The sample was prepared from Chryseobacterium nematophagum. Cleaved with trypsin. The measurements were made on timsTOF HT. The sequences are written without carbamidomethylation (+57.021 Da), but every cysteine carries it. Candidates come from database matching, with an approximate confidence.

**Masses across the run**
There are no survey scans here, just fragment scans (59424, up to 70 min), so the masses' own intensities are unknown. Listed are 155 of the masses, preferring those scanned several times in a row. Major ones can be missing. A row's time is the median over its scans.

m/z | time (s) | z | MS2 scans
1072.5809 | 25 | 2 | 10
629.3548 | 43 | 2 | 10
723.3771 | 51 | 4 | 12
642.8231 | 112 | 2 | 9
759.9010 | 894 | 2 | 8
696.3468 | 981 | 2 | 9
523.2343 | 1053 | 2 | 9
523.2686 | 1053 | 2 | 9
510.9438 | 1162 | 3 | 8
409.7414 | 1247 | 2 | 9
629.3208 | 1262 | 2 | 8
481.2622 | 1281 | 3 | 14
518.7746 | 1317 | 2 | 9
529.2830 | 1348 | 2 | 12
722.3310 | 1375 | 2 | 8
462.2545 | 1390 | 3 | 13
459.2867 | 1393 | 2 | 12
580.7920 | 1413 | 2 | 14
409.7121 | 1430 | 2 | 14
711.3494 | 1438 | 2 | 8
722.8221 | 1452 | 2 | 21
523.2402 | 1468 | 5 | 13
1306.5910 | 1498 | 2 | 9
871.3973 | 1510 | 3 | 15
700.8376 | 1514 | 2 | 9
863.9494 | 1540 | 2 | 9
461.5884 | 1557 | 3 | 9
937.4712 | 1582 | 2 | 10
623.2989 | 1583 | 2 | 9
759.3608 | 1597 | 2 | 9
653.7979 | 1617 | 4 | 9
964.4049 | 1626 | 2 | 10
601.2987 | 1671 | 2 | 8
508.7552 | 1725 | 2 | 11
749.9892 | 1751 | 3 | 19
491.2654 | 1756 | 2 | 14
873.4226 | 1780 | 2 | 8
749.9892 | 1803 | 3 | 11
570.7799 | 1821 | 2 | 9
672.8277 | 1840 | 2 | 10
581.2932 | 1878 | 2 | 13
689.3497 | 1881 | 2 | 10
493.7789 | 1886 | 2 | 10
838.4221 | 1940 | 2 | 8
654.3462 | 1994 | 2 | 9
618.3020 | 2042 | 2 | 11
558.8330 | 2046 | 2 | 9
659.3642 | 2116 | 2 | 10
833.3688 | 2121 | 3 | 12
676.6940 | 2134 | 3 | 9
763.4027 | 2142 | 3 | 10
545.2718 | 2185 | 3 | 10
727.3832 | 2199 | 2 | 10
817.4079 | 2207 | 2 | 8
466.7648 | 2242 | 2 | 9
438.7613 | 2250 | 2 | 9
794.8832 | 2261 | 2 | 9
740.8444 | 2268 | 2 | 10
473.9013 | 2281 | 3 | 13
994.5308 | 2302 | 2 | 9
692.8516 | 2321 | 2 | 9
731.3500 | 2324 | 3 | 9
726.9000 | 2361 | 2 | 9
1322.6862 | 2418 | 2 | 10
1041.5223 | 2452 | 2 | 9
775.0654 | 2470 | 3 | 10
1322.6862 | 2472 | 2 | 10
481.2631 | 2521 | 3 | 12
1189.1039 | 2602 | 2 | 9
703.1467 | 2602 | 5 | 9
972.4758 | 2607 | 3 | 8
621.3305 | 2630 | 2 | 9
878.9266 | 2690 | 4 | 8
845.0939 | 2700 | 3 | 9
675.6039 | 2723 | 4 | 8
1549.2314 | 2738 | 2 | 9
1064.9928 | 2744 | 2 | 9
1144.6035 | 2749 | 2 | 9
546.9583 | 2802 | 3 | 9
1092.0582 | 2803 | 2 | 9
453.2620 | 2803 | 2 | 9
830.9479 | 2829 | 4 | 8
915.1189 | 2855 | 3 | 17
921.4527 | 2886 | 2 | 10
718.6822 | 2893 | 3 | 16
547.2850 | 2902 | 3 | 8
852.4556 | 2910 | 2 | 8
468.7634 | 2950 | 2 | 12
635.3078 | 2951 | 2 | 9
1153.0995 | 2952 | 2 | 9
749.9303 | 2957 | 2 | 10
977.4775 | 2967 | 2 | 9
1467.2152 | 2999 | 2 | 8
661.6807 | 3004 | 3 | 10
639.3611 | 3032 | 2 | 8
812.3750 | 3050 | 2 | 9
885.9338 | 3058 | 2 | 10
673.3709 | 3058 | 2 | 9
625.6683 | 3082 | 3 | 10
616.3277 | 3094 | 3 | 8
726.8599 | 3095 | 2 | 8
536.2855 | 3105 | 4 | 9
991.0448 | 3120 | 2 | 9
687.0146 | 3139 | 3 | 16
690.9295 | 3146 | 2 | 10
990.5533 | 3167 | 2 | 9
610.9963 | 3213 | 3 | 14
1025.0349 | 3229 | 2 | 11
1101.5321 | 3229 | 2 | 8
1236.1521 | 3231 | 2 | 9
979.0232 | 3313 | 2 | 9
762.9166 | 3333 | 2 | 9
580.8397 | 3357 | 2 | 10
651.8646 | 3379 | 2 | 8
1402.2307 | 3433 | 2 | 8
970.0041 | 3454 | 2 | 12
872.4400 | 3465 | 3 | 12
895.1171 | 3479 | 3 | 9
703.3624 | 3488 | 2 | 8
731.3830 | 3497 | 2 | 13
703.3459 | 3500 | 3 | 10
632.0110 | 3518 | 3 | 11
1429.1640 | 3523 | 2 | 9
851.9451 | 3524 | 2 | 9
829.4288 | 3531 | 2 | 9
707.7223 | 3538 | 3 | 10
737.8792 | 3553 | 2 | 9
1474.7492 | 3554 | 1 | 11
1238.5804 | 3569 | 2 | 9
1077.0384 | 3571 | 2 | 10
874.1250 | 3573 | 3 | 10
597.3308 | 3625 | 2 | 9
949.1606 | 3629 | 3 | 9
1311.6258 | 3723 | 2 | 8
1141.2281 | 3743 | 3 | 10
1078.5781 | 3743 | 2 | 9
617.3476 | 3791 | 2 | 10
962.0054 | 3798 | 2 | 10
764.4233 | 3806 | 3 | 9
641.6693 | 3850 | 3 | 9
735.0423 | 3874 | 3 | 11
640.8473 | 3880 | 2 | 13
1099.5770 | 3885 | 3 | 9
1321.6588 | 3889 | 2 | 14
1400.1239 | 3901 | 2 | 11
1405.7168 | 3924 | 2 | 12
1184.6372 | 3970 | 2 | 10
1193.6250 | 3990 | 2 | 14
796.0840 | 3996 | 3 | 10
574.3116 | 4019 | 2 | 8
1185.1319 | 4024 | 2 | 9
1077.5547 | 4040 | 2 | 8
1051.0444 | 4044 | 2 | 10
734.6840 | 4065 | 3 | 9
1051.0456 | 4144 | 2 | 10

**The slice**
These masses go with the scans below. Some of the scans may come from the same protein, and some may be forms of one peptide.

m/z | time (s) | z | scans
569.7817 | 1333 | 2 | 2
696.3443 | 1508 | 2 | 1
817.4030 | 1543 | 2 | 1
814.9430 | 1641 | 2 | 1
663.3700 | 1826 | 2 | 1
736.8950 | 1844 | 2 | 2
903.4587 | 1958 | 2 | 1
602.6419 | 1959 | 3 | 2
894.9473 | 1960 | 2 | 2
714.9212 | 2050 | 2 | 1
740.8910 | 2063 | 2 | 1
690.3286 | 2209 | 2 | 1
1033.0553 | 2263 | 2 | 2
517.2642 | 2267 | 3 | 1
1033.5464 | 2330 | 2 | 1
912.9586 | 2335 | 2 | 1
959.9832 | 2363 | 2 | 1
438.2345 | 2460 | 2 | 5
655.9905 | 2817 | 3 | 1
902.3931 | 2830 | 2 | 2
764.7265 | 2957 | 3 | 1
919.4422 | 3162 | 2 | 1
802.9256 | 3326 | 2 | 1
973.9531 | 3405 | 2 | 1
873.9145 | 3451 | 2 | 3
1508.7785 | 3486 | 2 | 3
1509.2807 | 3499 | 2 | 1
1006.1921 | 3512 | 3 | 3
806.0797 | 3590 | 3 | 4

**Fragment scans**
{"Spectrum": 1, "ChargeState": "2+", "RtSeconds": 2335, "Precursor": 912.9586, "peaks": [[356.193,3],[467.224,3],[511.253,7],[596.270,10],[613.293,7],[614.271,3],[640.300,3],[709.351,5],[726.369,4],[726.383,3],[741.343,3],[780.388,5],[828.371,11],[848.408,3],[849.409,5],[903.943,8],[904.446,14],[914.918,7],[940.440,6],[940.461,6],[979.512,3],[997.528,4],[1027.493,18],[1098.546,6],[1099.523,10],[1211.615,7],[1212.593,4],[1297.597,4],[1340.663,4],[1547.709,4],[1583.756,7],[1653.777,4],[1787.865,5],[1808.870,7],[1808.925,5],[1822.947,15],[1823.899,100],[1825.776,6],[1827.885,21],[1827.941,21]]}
Peak identities: b3 at 356.193 | b4-NH3 at 467.224 | y4 at 511.253 | b5-NH3 at 596.270 | b5 at 613.293 | y5 at 640.300 | b6-NH3 at 709.351 | b6 at 726.383 | y6 at 741.343 | b7-NH3 at 780.388 | y7 at 828.371 | precursor-H2O++ at 903.943 | precursor-NH3++ at 904.446 | b9-H2O at 979.512 | b9 at 997.528 | y10 at 1099.523 | y11 at 1212.593 | b14-NH3 at 1547.709 | y14 at 1583.756
Match: QINQELASLSTQ[Deamidated]YSNK - weak, 60%; or QINQELASLSTQYSNK isolated at M+1 - very weak, 35%
The 1 Da shift has two readings: isotope or deamidation.
From: Dipeptidyl carboxypeptidase (D1632_05040, A0A3M7LCQ5)

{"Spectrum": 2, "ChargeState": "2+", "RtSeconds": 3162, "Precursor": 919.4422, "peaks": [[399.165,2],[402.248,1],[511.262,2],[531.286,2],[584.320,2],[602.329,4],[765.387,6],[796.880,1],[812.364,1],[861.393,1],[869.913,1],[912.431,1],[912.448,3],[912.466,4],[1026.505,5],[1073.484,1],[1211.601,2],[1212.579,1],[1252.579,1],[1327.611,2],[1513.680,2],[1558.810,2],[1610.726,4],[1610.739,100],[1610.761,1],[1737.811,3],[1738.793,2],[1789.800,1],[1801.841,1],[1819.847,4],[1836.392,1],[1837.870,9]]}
Peak identities: internal PWD at 399.165 | y3 at 402.248 | b4 at 511.262 | y4 at 531.286 | y5-H2O at 584.320 | y5 at 602.329 | y6 at 765.387 | y12-H2O++ at 796.880 | b6 at 812.364 | y13-NH3++ at 861.393 | y13++ at 869.913 | y7 at 912.466 | y8 at 1026.505 | b8 at 1073.484 | y9 at 1212.579 | y10 at 1327.611 | y11 at 1513.680 | y12 at 1610.739 | y13 at 1738.793 | precursor at 1837.870
Match: VQPWDWNFYAEQVR - very strong, 99%
From: Dipeptidyl carboxypeptidase (D1632_05040, A0A3M7LCQ5)

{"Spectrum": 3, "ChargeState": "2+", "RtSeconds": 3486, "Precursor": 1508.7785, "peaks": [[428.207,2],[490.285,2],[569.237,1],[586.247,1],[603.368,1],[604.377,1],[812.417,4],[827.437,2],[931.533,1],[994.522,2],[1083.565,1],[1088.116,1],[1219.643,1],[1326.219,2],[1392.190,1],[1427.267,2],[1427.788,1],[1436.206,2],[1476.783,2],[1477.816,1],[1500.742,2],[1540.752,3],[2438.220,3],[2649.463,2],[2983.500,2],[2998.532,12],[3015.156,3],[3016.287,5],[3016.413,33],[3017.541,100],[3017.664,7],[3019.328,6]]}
Peak identities: y4 at 490.285 | b5 at 586.247 | y5 at 603.368 | b7 at 812.417 | y8 at 931.533 | b9-H2O at 994.522 | b10 at 1083.565 | y13 at 1476.783 | b14 at 1540.752
Match: QQEAEIISIANNTQPATFENTIITLEK - strong, 90%
From: Dipeptidyl carboxypeptidase (D1632_05040, A0A3M7LCQ5)

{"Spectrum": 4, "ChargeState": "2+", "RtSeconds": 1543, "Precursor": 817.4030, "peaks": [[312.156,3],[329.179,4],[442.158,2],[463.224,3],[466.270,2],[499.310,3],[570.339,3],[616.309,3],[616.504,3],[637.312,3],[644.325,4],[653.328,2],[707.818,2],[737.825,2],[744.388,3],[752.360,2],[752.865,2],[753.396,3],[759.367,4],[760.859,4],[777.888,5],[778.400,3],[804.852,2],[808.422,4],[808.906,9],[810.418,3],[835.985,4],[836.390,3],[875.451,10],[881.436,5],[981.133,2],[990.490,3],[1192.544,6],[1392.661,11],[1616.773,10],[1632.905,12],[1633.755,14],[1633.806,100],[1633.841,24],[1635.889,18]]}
Peak identities: b3-NH3 at 312.156 | b3 at 329.179 | b6 at 644.325 | y12++ at 653.328 | y14-NH3++ at 752.360 | y14-NH3++ M+1 at 752.865 | y14++ at 760.859 | precursor-NH3++ at 808.906 | y8 at 875.451 | y9 at 990.490 | y11 at 1192.544 | y13 at 1392.661 | precursor at 1633.806
Match: IQSISDN[Deamidated]GLDAESKR - moderate, 80%
From: Dipeptidyl carboxypeptidase (D1632_05040, A0A3M7LCQ5), if the peptide is right

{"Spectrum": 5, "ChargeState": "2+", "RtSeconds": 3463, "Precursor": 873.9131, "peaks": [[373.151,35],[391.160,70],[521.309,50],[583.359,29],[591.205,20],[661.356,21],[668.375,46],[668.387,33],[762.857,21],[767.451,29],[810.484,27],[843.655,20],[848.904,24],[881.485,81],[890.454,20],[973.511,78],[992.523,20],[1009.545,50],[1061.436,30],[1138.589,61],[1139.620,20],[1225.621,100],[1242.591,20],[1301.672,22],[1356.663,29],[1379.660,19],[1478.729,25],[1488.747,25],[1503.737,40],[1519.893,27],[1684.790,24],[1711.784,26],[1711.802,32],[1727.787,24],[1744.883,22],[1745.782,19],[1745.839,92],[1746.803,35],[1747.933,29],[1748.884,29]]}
Peak identities: b3-H2O at 373.151 | b3 at 391.160 | y4 at 521.309 | y5 at 668.375 | y6 at 767.451 | y7 at 881.485 | y8-NH3 at 992.523 | y8 at 1009.545 | b9-H2O at 1061.436 | y9 at 1138.589 | y10 at 1225.621 | y11 at 1356.663 | y12 at 1503.737
Match: ENFMSEQNVFNFLK - very strong, 99%
From: SusC/RagA family TonB-linked outer membrane protein (D1632_13015, A0A3M7L928)

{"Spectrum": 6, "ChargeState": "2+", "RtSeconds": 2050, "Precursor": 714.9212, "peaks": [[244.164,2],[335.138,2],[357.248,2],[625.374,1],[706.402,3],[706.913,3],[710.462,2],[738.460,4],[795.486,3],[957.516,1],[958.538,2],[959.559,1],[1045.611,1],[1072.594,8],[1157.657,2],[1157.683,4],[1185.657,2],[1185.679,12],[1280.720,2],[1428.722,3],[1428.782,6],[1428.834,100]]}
Peak identities: y2 at 244.164 | y3 at 357.248 | b5 at 625.374 | precursor-NH3++ at 706.402 | a6 at 710.462 | b6 at 738.460 | b7 at 795.486 | b8 at 958.538 | y9 at 1045.611 | b9 at 1072.594 | a10 at 1157.683 | b10 at 1185.679 | precursor at 1428.834
Match: IRNIQIGYNLPK - very strong, 99%
From: SusC/RagA family TonB-linked outer membrane protein (D1632_13015, A0A3M7L928)

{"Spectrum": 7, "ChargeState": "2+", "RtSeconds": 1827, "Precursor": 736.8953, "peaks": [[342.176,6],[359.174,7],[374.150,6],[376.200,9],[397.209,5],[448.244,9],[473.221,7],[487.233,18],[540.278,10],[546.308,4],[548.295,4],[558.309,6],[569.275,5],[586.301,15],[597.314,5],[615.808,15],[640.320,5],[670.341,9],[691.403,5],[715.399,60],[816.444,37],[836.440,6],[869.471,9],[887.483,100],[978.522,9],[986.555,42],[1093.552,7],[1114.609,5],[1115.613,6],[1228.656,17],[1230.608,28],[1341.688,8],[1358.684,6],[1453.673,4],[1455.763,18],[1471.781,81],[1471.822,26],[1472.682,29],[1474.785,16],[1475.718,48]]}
Peak identities: internal NQV at 342.176 | b3 at 359.174 | internal MNQ at 374.150 | internal PAVE at 397.209 | y4 at 448.244 | internal MNQV at 473.221 | b4 at 487.233 | a5 at 558.309 | b5-NH3 at 569.275 | b5 at 586.301 | y7 at 715.399 | y8 at 816.444 | y9-H2O at 869.471 | y9 at 887.483 | y10 at 986.555 | y11 at 1114.609 | y11 M+1 at 1115.613 | y12 at 1228.656 | y13-H2O at 1341.688
Match: LMNQVATPAVETAK - very strong, 99%
From: Dipeptidyl carboxypeptidase (D1632_05040, A0A3M7LCQ5)
Likely also present: KIHDAAMLFAQAR, charge 2, m/z 736.40; its peaks: y7 at 836.440 | y9 at 978.522 | y10 at 1093.552 | y11 at 1230.608

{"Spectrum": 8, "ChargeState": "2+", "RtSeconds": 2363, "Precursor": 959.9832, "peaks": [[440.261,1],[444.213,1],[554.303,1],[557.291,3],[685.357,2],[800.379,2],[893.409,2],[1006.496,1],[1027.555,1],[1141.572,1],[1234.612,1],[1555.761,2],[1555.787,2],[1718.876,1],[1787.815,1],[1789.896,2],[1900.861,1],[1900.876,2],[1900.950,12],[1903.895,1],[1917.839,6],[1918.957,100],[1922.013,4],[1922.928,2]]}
Peak identities: b4 at 444.213 | b5 at 557.291 | b6 at 685.357 | b7 at 800.379 | y8 at 893.409 | y9 at 1006.496 | b10 at 1141.572 | y11 at 1234.612 | y15 at 1718.876 | y16 at 1789.896 | precursor at 1918.957
Match: EAKDIQDLIDQQNGGFK - strong, 90%
From: Dipeptidyl carboxypeptidase (D1632_05040, A0A3M7LCQ5)

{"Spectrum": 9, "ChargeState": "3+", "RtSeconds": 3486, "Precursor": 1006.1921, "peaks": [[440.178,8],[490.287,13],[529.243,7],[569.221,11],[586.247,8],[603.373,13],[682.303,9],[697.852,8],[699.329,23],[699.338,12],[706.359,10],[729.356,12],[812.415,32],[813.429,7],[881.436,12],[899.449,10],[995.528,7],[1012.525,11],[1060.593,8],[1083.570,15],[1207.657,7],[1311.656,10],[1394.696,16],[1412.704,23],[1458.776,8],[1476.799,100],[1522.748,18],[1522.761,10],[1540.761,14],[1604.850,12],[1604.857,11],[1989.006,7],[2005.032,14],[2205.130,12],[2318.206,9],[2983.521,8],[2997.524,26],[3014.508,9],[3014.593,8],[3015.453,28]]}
Same neutral mass as scan 3, in a different charge state and at about the same time. Shared peaks include scan 3's b5, b7, b10, b14, y4, y5 and y13.
Peak identities: b4-NH3 at 440.178 | y4 at 490.287 | b5-NH3 at 569.221 | b5 at 586.247 | y5 at 603.373 | b6-NH3 at 682.303 | b6 at 699.329 | b7 at 812.415 | b8-H2O at 881.436 | b8 at 899.449 | b9 at 1012.525 | y9 at 1060.593 | b10 at 1083.570 | y10 at 1207.657 | b12 at 1311.656 | b13-H2O at 1394.696 | b13 at 1412.704 | y13-H2O at 1458.776 | y13 at 1476.799 | b14-H2O at 1522.748 | b14 at 1540.761 | y14 at 1604.850 | y18 at 2005.032 | y20 at 2205.130 | y21 at 2318.206
Match: QQEAEIISIANNTQPATFENTIITLEK - very strong, 99%
From: Dipeptidyl carboxypeptidase (D1632_05040, A0A3M7LCQ5)

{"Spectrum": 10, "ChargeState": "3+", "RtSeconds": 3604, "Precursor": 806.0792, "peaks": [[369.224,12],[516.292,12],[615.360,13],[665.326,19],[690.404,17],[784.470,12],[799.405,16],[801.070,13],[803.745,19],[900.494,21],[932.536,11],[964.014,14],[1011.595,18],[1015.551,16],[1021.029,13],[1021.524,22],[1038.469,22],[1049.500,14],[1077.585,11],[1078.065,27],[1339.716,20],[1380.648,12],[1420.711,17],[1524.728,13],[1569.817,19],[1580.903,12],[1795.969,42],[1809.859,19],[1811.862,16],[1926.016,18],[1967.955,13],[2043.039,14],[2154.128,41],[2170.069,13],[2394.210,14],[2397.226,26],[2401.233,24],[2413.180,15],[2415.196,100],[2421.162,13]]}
Peak identities: y6 at 690.404 | y8 at 932.536 | y17++ at 1021.029 | y17++ M+1 at 1021.524 | y11 at 1339.716 | y13 at 1580.903 | b15-H2O at 1809.859 | y16 at 1926.016 | y18 at 2154.128
Match: FDLDESEIKPYFEITTVLEK - strong, 90%
From: Dipeptidyl carboxypeptidase (D1632_05040, A0A3M7LCQ5)

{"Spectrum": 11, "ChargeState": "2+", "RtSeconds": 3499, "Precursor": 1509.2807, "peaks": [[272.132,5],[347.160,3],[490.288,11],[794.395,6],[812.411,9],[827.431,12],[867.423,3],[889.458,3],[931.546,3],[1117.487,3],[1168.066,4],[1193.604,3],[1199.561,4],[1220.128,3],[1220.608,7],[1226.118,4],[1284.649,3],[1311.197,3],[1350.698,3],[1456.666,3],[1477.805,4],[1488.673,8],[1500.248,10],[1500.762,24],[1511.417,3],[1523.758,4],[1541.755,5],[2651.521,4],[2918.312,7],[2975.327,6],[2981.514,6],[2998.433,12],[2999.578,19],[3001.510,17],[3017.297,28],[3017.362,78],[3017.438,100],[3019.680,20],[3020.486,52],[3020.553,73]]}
Peak identities: y4 at 490.288 | b7-H2O at 794.395 | b7 at 812.411 | y8 at 931.546 | precursor-H2O++ at 1500.248 | precursor-NH3++ at 1500.762 | b14-H2O at 1523.758 | b14 at 1541.755
Match: QQEAEIISIANNTQ[Deamidated]PATFENTIITLEK - very weak, 20%; or QQEAEIISIAN[Deamidated]NTQPATFENTIITLEK - very weak, 15%; or QQEAEIISIANN[Deamidated]TQPATFENTIITLEK - very weak, 15%; or QQEAEIISIANNTQPATFENTIITLEK isolated at M+1 - very weak, 10%
From: Dipeptidyl carboxypeptidase (D1632_05040, A0A3M7LCQ5), if the peptide is right

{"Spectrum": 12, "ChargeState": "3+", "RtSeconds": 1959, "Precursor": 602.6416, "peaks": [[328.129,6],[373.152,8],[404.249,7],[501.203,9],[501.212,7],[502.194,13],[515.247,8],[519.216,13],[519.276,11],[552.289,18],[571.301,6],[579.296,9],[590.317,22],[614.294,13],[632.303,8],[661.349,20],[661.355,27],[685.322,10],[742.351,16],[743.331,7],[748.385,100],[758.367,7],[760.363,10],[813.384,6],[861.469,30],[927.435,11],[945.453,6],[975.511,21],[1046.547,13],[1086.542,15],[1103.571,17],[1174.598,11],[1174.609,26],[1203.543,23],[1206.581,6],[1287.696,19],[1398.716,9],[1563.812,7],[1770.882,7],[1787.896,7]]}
Peak identities: b3-NH3 at 373.152 | y3 at 404.249 | b4-H2O at 501.212 | b4-NH3 at 502.194 | b4 at 519.216 | y4 at 519.276 | y11++ at 552.289 | y12-NH3++ at 579.296 | y5 at 590.317 | b5-H2O at 614.294 | b5 at 632.303 | y6 at 661.349 | b6-H2O at 685.322 | b7-H2O at 742.351 | b7-NH3 at 743.331 | y7 at 748.385 | b7 at 760.363 | b8-H2O at 813.384 | y8 at 861.469 | b9-H2O at 927.435 | b9 at 945.453 | y9 at 975.511 | y10 at 1046.547 | y11-NH3 at 1086.542 | y11 at 1103.571 | y12 at 1174.609 | y13 at 1287.696 | y14-H2O at 1398.716 | y15 at 1563.812
Match: QNFEIAGANLSAADKEK - very strong, 99%
From: Dipeptidyl carboxypeptidase (D1632_05040, A0A3M7LCQ5)

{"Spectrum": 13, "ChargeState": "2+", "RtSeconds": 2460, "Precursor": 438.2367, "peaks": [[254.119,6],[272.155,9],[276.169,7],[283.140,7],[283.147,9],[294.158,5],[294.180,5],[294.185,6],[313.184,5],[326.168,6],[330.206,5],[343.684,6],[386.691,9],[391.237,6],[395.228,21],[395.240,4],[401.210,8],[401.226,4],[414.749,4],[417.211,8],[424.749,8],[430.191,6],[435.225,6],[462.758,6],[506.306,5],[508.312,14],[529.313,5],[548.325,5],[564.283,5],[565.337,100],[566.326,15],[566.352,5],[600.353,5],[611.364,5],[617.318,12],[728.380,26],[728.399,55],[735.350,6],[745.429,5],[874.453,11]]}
Peak identities: y2-H2O at 276.169 | a2 at 283.147 | y2 at 294.180 | y3 at 395.228 | internal YGLT at 435.225 | y4 at 508.312 | b5-H2O at 564.283 | y5 at 565.337 | y6 at 728.399
Match: FYGLTFK - very strong, 99%
From: Dipeptidyl carboxypeptidase (D1632_05040, A0A3M7LCQ5)

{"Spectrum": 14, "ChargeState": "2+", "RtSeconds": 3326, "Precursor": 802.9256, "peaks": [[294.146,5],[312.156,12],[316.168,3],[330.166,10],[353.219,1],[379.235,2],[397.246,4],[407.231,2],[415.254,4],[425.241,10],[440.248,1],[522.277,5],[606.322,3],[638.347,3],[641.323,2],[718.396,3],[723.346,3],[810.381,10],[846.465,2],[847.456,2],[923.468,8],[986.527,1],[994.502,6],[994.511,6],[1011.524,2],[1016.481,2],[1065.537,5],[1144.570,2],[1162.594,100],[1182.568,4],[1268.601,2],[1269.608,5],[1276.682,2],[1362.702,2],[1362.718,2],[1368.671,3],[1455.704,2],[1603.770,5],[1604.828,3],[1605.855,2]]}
Peak identities: b3-H2O at 312.156 | b3 at 330.166 | internal IPAA at 353.219 | b4-H2O at 425.241 | internal PAALS at 440.248 | y4 at 522.277 | y12++ at 638.347 | y6 at 723.346 | y7 at 810.381 | y8 at 923.468 | y9 at 994.502 | y10 at 1065.537 | y11-H2O at 1144.570 | y11 at 1162.594 | y13 at 1362.702 | precursor at 1604.828
Match: ELSIPAALSSNPFMK - very strong, 99%
From: Dipeptidyl carboxypeptidase (D1632_05040, A0A3M7LCQ5)

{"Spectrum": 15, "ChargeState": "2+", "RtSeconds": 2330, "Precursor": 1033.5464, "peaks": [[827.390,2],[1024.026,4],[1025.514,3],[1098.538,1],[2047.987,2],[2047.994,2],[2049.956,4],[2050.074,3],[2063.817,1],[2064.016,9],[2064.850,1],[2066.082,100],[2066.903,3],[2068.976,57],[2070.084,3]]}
Peak identities: y7 at 827.390 | y10 at 1098.538 | precursor at 2066.082
Match: LKQINQ[Deamidated]ELASLSTQYSNK - very weak, 15%; or LKQ[Deamidated]INQELASLSTQYSNK - very weak, 15%; or LKQINQELASLSTQYSNK isolated at M+1 - very weak, 15%; or LKQIN[Deamidated]QELASLSTQYSNK - very weak, 10%
From: Dipeptidyl carboxypeptidase (D1632_05040, A0A3M7LCQ5), if the peptide is right

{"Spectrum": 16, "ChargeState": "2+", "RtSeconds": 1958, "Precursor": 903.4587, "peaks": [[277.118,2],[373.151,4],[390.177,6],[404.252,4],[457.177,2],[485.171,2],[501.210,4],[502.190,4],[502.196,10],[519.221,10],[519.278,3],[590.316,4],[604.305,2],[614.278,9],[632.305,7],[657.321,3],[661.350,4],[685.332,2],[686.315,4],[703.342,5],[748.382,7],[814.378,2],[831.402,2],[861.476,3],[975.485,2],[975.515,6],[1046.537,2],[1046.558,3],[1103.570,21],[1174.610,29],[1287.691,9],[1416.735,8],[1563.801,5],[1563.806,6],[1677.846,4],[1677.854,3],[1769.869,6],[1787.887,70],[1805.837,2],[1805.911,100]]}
The same neutral mass as scan 12, at another charge and at about the same time. Shared peaks include scan 12's y6, y7, y8, y9, y11, y12, y13 and y15.
Peak identities: internal FE at 277.118 | b3-NH3 at 373.151 | b3 at 390.177 | y3 at 404.252 | b4-H2O at 501.210 | b4-NH3 at 502.196 | b4 at 519.221 | y4 at 519.278 | y5 at 590.316 | b5 at 632.305 | y6 at 661.350 | b6-H2O at 685.332 | b6-NH3 at 686.315 | b6 at 703.342 | y7 at 748.382 | b8-NH3 at 814.378 | b8 at 831.402 | y8 at 861.476 | y9 at 975.515 | y11 at 1103.570 | y12 at 1174.610 | y13 at 1287.691 | y14 at 1416.735 | y15 at 1563.801 | y16 at 1677.846 | precursor at 1805.911
Match: QNFEIAGANLSAADKEK - very strong, 99%
From: Dipeptidyl carboxypeptidase (D1632_05040, A0A3M7LCQ5)

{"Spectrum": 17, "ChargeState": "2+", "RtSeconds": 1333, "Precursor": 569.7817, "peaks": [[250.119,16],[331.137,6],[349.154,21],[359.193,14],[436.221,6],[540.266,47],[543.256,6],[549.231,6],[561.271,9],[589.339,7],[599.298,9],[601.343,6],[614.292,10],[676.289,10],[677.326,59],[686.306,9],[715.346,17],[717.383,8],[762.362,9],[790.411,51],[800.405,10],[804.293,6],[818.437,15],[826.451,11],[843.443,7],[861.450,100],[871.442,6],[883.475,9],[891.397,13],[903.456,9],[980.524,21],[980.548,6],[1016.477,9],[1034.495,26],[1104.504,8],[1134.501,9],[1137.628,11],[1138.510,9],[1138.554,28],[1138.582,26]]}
Peak identities: a2 at 250.119 | b3-H2O at 331.137 | b3 at 349.154 | y3-H2O at 359.193 | y4 at 540.266 | internal LHYE at 543.256 | precursor-NH3++ at 561.271 | b5 at 599.298 | y5 at 677.326 | b6 at 762.362 | y6 at 790.411 | y7-H2O at 843.443 | y7 at 861.450 | b7 at 891.397 | precursor at 1138.554
Match: NYALHYETK - weak, 50%; or NYAIHYETK - weak, 50%
I/L variants: identical fragment masses.
From: Dipeptidyl carboxypeptidase (D1632_05040, A0A3M7LCQ5)

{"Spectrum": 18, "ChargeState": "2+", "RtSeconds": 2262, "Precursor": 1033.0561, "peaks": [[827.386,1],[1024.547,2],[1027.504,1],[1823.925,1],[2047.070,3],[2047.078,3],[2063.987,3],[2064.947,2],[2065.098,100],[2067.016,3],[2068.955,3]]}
Peak identities: y7 at 827.386 | precursor-NH3++ at 1024.547 | y9 at 1027.504 | y16 at 1823.925 | precursor at 2065.098
Match: LKQINQELASLSTQYSNK - weak, 60%
From: Dipeptidyl carboxypeptidase (D1632_05040, A0A3M7LCQ5), if the peptide is right

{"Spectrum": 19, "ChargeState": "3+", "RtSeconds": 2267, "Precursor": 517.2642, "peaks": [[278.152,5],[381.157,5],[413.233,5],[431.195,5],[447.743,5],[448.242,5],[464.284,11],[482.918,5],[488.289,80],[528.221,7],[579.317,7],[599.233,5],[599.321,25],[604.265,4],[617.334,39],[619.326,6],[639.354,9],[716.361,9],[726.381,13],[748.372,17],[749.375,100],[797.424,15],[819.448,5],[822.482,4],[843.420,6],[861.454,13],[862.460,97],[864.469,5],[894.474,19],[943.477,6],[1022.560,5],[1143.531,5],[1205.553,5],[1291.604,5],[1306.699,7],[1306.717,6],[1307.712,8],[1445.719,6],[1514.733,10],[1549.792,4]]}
Peak identities: b3 at 381.157 | y8++ at 447.743 | y8++ M+1 at 448.242 | y4 at 464.284 | b4 at 528.221 | y5 at 579.317 | y6 at 726.381 | y7 at 797.424 | y8 at 894.474 | y9 at 1022.560 | y11 at 1306.699 | y11 M+1 at 1307.712 | precursor at 1549.792
Match: NEHFKPAFDFGLK - very strong, 99%
From: Dipeptidyl carboxypeptidase (D1632_05040, A0A3M7LCQ5)
Likely also present: AVIMEPIMK, charge 2, m/z 516.28; its peaks: y2 at 278.152 | y4 at 488.289 | y5 at 617.334 | y6 at 748.372 | y7 at 861.454

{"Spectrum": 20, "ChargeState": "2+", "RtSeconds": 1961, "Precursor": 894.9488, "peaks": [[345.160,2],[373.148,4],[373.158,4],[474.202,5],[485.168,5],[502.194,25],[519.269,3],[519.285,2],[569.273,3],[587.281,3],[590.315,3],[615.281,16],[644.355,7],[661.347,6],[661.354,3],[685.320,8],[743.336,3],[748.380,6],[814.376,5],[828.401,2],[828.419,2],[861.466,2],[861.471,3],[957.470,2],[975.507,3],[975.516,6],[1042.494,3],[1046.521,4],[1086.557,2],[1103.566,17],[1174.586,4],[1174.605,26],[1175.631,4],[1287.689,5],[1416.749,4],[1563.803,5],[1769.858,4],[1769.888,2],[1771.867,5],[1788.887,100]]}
Against scan 16, the neutral mass is about 17.02 Da lighter. The peaks in common include scan 16's y7, y8, y9, y11, y12, y13, y14 and y15. Shifted by that mass: scan 16's b3 to 373.148, b4 to 502.194, b5 to 615.281, b8 to 814.376.
Peak identities: a3 at 345.160 | b3 at 373.148 | a4 at 474.202 | b4-NH3 at 485.168 | b4 at 502.194 | y4 at 519.269 | a5 at 587.281 | y5 at 590.315 | b5 at 615.281 | y13++ at 644.355 | y6 at 661.354 | b7 at 743.336 | y7 at 748.380 | b8 at 814.376 | y8 at 861.466 | y9 at 975.507 | y11-NH3 at 1086.557 | y11 at 1103.566 | y12 at 1174.605 | y13 at 1287.689 | y14 at 1416.749 | y15 at 1563.803 | precursor at 1788.887
Match: [Gln->pyro-Glu]-QNFEIAGANLSAADKEK - very strong, 99%
From: Dipeptidyl carboxypeptidase (D1632_05040, A0A3M7LCQ5)

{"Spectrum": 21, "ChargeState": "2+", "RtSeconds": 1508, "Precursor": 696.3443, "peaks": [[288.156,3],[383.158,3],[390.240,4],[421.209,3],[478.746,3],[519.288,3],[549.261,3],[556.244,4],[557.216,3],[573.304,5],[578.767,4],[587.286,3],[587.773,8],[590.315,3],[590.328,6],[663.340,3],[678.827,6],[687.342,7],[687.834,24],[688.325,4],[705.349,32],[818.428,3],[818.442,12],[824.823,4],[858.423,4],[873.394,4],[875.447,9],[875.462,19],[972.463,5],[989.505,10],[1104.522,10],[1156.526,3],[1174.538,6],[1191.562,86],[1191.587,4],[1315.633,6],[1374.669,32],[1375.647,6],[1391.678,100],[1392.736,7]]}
Peak identities: b3 at 288.156 | y3 at 390.240 | y4 at 519.288 | b6-H2O at 556.244 | b6-NH3 at 557.216 | y5-NH3 at 573.304 | y11-H2O++ at 587.286 | y11-NH3++ at 587.773 | y5 at 590.328 | b7 at 687.342 | precursor-NH3++ at 687.834 | y6-NH3 at 688.325 | y6 at 705.349 | y7 at 818.442 | y8-NH3 at 858.423 | b9 at 873.394 | y8 at 875.462 | y9-NH3 at 972.463 | y9 at 989.505 | y10 at 1104.522 | y11-NH3 at 1174.538 | y11 at 1191.562 | precursor at 1391.678
Match: SISDNGLDAESKR - very strong, 99%
From: Dipeptidyl carboxypeptidase (D1632_05040, A0A3M7LCQ5)

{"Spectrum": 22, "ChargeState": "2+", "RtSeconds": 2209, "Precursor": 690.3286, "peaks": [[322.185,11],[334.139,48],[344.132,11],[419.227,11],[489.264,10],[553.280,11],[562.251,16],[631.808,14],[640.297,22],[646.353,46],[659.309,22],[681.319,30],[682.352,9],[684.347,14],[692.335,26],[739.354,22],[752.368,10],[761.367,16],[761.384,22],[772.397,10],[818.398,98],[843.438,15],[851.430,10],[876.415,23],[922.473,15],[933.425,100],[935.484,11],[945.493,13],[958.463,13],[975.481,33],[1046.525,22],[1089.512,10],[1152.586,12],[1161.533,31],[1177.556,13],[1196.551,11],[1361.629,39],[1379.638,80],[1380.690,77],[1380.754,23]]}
Peak identities: b3 at 334.139 | b5 at 562.251 | y6 at 646.353 | precursor-H2O++ at 681.319 | y7 at 761.384 | y8 at 818.398 | y9 at 933.425 | y10 at 1046.525 | y11 at 1161.533 | precursor at 1379.638
Match: FADLDGN[Deamidated]GVIDSR - very strong, 99%
From: SusC/RagA family TonB-linked outer membrane protein (D1632_13015, A0A3M7L928)

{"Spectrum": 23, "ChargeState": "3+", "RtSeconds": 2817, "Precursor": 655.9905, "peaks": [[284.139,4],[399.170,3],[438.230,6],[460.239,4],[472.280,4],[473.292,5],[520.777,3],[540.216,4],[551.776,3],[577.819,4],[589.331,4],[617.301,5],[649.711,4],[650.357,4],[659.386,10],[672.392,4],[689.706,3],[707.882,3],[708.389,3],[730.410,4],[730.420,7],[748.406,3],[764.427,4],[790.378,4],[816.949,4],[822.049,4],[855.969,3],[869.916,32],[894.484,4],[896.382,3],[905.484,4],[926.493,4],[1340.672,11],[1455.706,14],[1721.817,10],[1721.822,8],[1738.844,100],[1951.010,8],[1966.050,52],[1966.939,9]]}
Compared with scan 2, this peptide measures about 128.08 Da heavier. Shifted by that mass: that scan's y5 to 730.420 (y6 here), y9 to 1340.672 (y10 here), y10 to 1455.706 (y11 here), y12 to 1738.844 (y13 here).
Peak identities: internal PW at 284.139 | y8++ at 520.777 | y5 at 659.386 | y6 at 730.420 | y13++ at 869.916 | y10 at 1340.672 | y11 at 1455.706 | y13-NH3 at 1721.817 | y13 at 1738.844
Match: VQPWDWNFYAEQVRK - strong, 90%
From: Dipeptidyl carboxypeptidase (D1632_05040, A0A3M7LCQ5)

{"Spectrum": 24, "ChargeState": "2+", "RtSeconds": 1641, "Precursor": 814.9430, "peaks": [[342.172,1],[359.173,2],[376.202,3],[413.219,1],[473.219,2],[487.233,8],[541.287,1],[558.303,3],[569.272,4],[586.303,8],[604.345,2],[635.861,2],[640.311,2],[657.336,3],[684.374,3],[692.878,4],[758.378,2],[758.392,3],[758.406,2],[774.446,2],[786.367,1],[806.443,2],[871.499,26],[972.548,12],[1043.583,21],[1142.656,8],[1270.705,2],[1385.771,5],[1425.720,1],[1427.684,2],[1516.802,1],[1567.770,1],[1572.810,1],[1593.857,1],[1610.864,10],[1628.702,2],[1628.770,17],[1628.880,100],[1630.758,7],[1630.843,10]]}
Relative to scan 7, the neutral mass is about 156.10 Da heavier. Recurring here: that scan's b3, b4 and b5. Shifted by that mass: that scan's y4 to 604.345 (y5 here), y7 to 871.499 (y8 here), y8 to 972.548 (y9 here), y9 to 1043.583 (y10 here), y10 to 1142.656 (y11 here).
Peak identities: b3 at 359.173 | internal MNQV at 473.219 | b4 at 487.233 | a5 at 558.303 | b5-NH3 at 569.272 | b5 at 586.303 | y5 at 604.345 | y12++ at 635.861 | b6-NH3 at 640.311 | b6 at 657.336 | y13-NH3++ at 684.374 | y13++ at 692.878 | b7 at 758.392 | y14++ at 758.406 | y7 at 774.446 | precursor-NH3++ at 806.443 | y8 at 871.499 | y9 at 972.548 | y10 at 1043.583 | y11 at 1142.656 | y12 at 1270.705 | precursor at 1628.880
Match: LMNQVATPAVETAKR - very strong, 99%
From: Dipeptidyl carboxypeptidase (D1632_05040, A0A3M7LCQ5)

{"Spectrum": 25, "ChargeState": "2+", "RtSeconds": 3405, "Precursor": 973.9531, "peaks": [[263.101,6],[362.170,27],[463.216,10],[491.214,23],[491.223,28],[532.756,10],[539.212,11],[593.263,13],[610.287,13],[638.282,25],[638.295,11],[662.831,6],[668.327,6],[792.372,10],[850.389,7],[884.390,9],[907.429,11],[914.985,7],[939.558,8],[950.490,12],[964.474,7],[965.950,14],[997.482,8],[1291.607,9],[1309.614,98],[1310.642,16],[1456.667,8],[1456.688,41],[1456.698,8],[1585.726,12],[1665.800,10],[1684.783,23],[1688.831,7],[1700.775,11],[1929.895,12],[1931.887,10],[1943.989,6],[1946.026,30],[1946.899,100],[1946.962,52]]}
Peak identities: b2 at 263.101 | b3 at 362.170 | a4 at 463.216 | b4 at 491.214 | a5 at 610.287 | b5 at 638.282 | y7 at 884.390 | b15++ at 907.429 | y8 at 997.482 | y11-H2O at 1291.607 | y11 at 1309.614 | y12 at 1456.688 | y13 at 1585.726 | y14 at 1684.783 | b14 at 1700.775 | precursor at 1946.899
Match: DFVEFPSQINEHWALD - very strong, 99%
From: Dipeptidyl carboxypeptidase (D1632_05040, A0A3M7LCQ5)

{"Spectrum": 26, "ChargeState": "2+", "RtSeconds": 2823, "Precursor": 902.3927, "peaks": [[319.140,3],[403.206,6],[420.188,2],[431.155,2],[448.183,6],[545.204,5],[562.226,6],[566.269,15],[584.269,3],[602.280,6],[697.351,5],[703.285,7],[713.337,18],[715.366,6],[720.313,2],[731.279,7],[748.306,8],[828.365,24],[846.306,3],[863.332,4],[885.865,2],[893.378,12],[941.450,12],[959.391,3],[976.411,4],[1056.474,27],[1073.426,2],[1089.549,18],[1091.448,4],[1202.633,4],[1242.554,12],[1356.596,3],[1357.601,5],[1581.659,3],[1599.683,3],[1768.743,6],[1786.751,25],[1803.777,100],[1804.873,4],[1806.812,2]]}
Peak identities: b3 at 319.140 | y3 at 403.206 | a4 at 420.188 | b4-NH3 at 431.155 | b4 at 448.183 | b5-NH3 at 545.204 | b5 at 562.226 | y4 at 566.269 | y5 at 713.337 | a6 at 720.313 | b6-NH3 at 731.279 | b6 at 748.306 | y6 at 828.365 | b7-NH3 at 846.306 | b7 at 863.332 | precursor-H2O++ at 893.378 | y7 at 941.450 | b8-NH3 at 959.391 | b8 at 976.411 | y8 at 1056.474 | b9-H2O at 1073.426 | b9 at 1091.448 | y9 at 1242.554 | y10 at 1356.596 | y12 at 1599.683 | precursor at 1803.777
Match: FGNENWDLDFYNNR - very strong, 99%
From: SusC/RagA family TonB-linked outer membrane protein (D1632_13015, A0A3M7L928)
Likely also present: SQTADVIPWFNQVGGGK, charge 2, m/z 902.46; its peaks: b6 at 602.280 | b7 at 715.366 | y10 at 1089.549 | y11 at 1202.633

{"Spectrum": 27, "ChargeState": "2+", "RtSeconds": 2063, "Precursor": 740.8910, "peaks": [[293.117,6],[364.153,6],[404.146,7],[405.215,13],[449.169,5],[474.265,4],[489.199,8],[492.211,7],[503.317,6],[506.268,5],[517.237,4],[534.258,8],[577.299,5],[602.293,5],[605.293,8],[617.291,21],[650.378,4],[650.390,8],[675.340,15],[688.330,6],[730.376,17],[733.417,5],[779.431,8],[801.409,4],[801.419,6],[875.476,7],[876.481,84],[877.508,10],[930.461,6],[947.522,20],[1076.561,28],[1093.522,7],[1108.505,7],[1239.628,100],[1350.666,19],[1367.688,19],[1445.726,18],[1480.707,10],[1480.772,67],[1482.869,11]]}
Peak identities: internal YEA at 364.153 | b3 at 405.215 | y8++ at 474.265 | internal PEFD at 489.199 | internal QYEA at 492.211 | y4 at 503.317 | b4 at 534.258 | a5 at 577.299 | b10-H2O++ at 602.293 | b5 at 605.293 | internal PEFDK at 617.291 | y5 at 650.390 | y11-H2O++ at 675.340 | internal PEFDKI at 730.376 | y6 at 779.431 | y7 at 876.481 | y8 at 947.522 | y9 at 1076.561 | y10 at 1239.628 | y11-NH3 at 1350.666 | y11 at 1367.688 | precursor at 1480.772
Match: LQYEAPEFDKIK - very strong, 99%
From: Dipeptidyl carboxypeptidase (D1632_05040, A0A3M7LCQ5)

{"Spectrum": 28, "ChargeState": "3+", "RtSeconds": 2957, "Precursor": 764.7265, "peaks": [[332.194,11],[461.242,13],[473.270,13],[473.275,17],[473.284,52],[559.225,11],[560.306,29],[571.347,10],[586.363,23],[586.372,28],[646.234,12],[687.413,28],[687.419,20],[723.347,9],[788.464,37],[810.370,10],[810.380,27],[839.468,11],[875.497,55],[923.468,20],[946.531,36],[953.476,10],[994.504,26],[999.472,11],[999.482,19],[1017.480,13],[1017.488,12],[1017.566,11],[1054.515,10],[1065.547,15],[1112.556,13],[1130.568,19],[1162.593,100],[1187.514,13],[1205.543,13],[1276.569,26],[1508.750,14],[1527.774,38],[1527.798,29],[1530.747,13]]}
Against scan 14, this peptide measures about 687.32 Da heavier. The peaks in common include that scan's y6, y7, y8, y9, y10 and y11. Moved by the same mass: scan 14's b3 to 1017.488 (b9 here).
Peak identities: y6 at 723.347 | y7 at 810.380 | y8 at 923.468 | y9 at 994.504 | b9-H2O at 999.472 | b9 at 1017.488 | y10 at 1065.547 | b10-H2O at 1112.556 | b10 at 1130.568 | y11 at 1162.593
Match: NTDTQKELSIPAALSSNPFMK - strong, 90%
From: Dipeptidyl carboxypeptidase (D1632_05040, A0A3M7LCQ5)

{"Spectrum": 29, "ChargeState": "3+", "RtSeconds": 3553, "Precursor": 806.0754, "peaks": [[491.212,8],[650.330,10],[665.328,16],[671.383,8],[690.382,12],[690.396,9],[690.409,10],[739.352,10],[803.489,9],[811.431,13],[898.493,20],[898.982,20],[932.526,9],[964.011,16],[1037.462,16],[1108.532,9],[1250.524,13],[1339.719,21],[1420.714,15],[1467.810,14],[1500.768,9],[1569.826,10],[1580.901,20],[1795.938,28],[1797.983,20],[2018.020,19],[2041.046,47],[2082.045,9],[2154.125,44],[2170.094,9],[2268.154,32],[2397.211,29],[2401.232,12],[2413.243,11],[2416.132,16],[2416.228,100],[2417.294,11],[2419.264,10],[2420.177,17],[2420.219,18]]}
Same precursor as scan 10. Recurring here: scan 10's y6, y8, y11, y13 and y18.
Peak identities: b4 at 491.212 | y6 at 690.409 | y7 at 803.489 | y15++ at 898.982 | y8 at 932.526 | y11 at 1339.719 | y12 at 1467.810 | y13 at 1580.901 | y17 at 2041.046 | y18 at 2154.125 | precursor at 2416.228
Match: FDLDESEIKPYFEITTVLEK - very strong, 99%
From: Dipeptidyl carboxypeptidase (D1632_05040, A0A3M7LCQ5)

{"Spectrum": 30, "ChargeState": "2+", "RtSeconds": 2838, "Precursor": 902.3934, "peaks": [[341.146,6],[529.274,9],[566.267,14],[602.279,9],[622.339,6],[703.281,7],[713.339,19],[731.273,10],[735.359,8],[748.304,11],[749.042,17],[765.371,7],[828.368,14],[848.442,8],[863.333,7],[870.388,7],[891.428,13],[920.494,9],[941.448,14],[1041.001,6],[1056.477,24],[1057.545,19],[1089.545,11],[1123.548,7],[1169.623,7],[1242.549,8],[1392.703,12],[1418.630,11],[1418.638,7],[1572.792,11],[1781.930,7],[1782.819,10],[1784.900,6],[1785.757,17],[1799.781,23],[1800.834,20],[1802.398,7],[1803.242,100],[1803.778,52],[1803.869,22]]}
Same precursor as scan 26 and at about the same time. The peaks in common include scan 26's b6, b7, y4, y5, y6, y7, y8 and y9.
Peak identities: y4 at 566.267 | y5 at 713.339 | b6-NH3 at 731.273 | b6 at 748.304 | y6 at 828.368 | b7 at 863.333 | y7 at 941.448 | y8 at 1056.477 | y9 at 1242.549 | precursor at 1803.778
Match: FGNENWDLDFYNNR - strong, 90%
From: SusC/RagA family TonB-linked outer membrane protein (D1632_13015, A0A3M7L928)

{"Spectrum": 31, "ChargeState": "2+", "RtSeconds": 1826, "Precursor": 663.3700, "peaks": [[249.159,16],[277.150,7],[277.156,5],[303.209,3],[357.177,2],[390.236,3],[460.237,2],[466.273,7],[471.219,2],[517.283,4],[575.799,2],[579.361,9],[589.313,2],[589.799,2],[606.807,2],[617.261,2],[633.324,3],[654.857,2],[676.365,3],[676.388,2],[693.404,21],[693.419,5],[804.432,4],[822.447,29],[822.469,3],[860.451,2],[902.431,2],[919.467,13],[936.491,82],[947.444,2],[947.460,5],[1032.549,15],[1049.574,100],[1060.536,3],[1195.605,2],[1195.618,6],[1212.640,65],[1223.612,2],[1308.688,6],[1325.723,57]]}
Peak identities: a2 at 249.159 | b2 at 277.156 | internal LNE at 357.177 | b3 at 390.236 | y7-NH3++ at 460.237 | y3 at 466.273 | internal LNEN at 471.219 | y4 at 579.361 | b5 at 633.324 | precursor-NH3++ at 654.857 | y5 at 693.404 | y6-H2O at 804.432 | y6 at 822.447 | b7 at 860.451 | y7-NH3 at 919.467 | y7 at 936.491 | y8-NH3 at 1032.549 | y8 at 1049.574 | y9-NH3 at 1195.605 | y9 at 1212.640 | precursor at 1325.723
Match: IYLNENLYKR - very strong, 99%
From: Dipeptidyl carboxypeptidase (D1632_05040, A0A3M7LCQ5)

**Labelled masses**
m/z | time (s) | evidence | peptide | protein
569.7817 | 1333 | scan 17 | NYALHYETK (I or L uncertain) | Dipeptidyl carboxypeptidase (A0A3M7LCQ5)
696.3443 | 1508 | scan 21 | SISDNGLDAESKR | Dipeptidyl carboxypeptidase (A0A3M7LCQ5)
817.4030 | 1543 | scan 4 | IQSISDN[Deamidated]GLDAESKR (uncertain) | Dipeptidyl carboxypeptidase (A0A3M7LCQ5), if the peptide is right
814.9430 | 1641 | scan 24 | LMNQVATPAVETAKR | Dipeptidyl carboxypeptidase (A0A3M7LCQ5)
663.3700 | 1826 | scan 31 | IYLNENLYKR | Dipeptidyl carboxypeptidase (A0A3M7LCQ5)
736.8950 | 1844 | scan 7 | LMNQVATPAVETAK | Dipeptidyl carboxypeptidase (A0A3M7LCQ5)
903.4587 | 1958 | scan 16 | QNFEIAGANLSAADKEK | Dipeptidyl carboxypeptidase (A0A3M7LCQ5)
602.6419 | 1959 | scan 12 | QNFEIAGANLSAADKEK | Dipeptidyl carboxypeptidase (A0A3M7LCQ5)
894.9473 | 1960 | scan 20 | [Gln->pyro-Glu]-QNFEIAGANLSAADKEK | Dipeptidyl carboxypeptidase (A0A3M7LCQ5)
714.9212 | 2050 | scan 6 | IRNIQIGYNLPK | SusC/RagA family TonB-linked outer membrane protein (A0A3M7L928)
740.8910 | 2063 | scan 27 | LQYEAPEFDKIK | Dipeptidyl carboxypeptidase (A0A3M7LCQ5)
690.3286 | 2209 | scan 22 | FADLDGN[Deamidated]GVIDSR | SusC/RagA family TonB-linked outer membrane protein (A0A3M7L928)
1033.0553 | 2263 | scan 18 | LKQINQELASLSTQYSNK (uncertain) | Dipeptidyl carboxypeptidase (A0A3M7LCQ5), if the peptide is right
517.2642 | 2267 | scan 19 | NEHFKPAFDFGLK | Dipeptidyl carboxypeptidase (A0A3M7LCQ5)
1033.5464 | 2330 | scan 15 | LKQINQ[Deamidated]ELASLSTQYSNK (only a guess) | Dipeptidyl carboxypeptidase (A0A3M7LCQ5), if the peptide is right
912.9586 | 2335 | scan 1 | QINQELASLSTQ[Deamidated]YSNK (uncertain) | Dipeptidyl carboxypeptidase (A0A3M7LCQ5)
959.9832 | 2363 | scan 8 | EAKDIQDLIDQQNGGFK | Dipeptidyl carboxypeptidase (A0A3M7LCQ5)
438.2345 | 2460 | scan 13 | FYGLTFK | Dipeptidyl carboxypeptidase (A0A3M7LCQ5)
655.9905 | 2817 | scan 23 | VQPWDWNFYAEQVRK | Dipeptidyl carboxypeptidase (A0A3M7LCQ5)
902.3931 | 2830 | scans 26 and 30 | FGNENWDLDFYNNR | SusC/RagA family TonB-linked outer membrane protein (A0A3M7L928)
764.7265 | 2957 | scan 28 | NTDTQKELSIPAALSSNPFMK | Dipeptidyl carboxypeptidase (A0A3M7LCQ5)
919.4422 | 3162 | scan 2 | VQPWDWNFYAEQVR | Dipeptidyl carboxypeptidase (A0A3M7LCQ5)
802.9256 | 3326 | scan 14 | ELSIPAALSSNPFMK | Dipeptidyl carboxypeptidase (A0A3M7LCQ5)
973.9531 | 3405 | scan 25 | DFVEFPSQINEHWALD | Dipeptidyl carboxypeptidase (A0A3M7LCQ5)
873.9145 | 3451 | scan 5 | ENFMSEQNVFNFLK | SusC/RagA family TonB-linked outer membrane protein (A0A3M7L928)
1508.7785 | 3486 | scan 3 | QQEAEIISIANNTQPATFENTIITLEK | Dipeptidyl carboxypeptidase (A0A3M7LCQ5)
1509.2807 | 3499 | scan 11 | QQEAEIISIANNTQ[Deamidated]PATFENTIITLEK (only a guess) | Dipeptidyl carboxypeptidase (A0A3M7LCQ5), if the peptide is right
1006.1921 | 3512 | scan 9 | QQEAEIISIANNTQPATFENTIITLEK | Dipeptidyl carboxypeptidase (A0A3M7LCQ5)
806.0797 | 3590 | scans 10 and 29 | FDLDESEIKPYFEITTVLEK | Dipeptidyl carboxypeptidase (A0A3M7LCQ5)

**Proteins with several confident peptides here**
- Scans 1, 2, 3, 7, 8, 9, 10, 12, 13, 14, 16, 17, 19, 20, 21, 23, 24, 25, 27, 28, 29 and 31: 18 peptides of Dipeptidyl carboxypeptidase (D1632_05040, A0A3M7LCQ5). These scans cover residues 24-44, 48-99, 141-150, 153-165, 172-188, 191-206, 331-377, 380-399, 408-414, 527-542 and 548-556 of its 712 residues. Scans 4, 11, 15 and 18 may belong here too.
- Scans 5, 6, 22, 26 and 30: 4 peptides of SusC/RagA family TonB-linked outer membrane protein (D1632_13015, A0A3M7L928). These scans cover residues 542-555, 760-772, 820-833 and 868-879 of its 941 residues.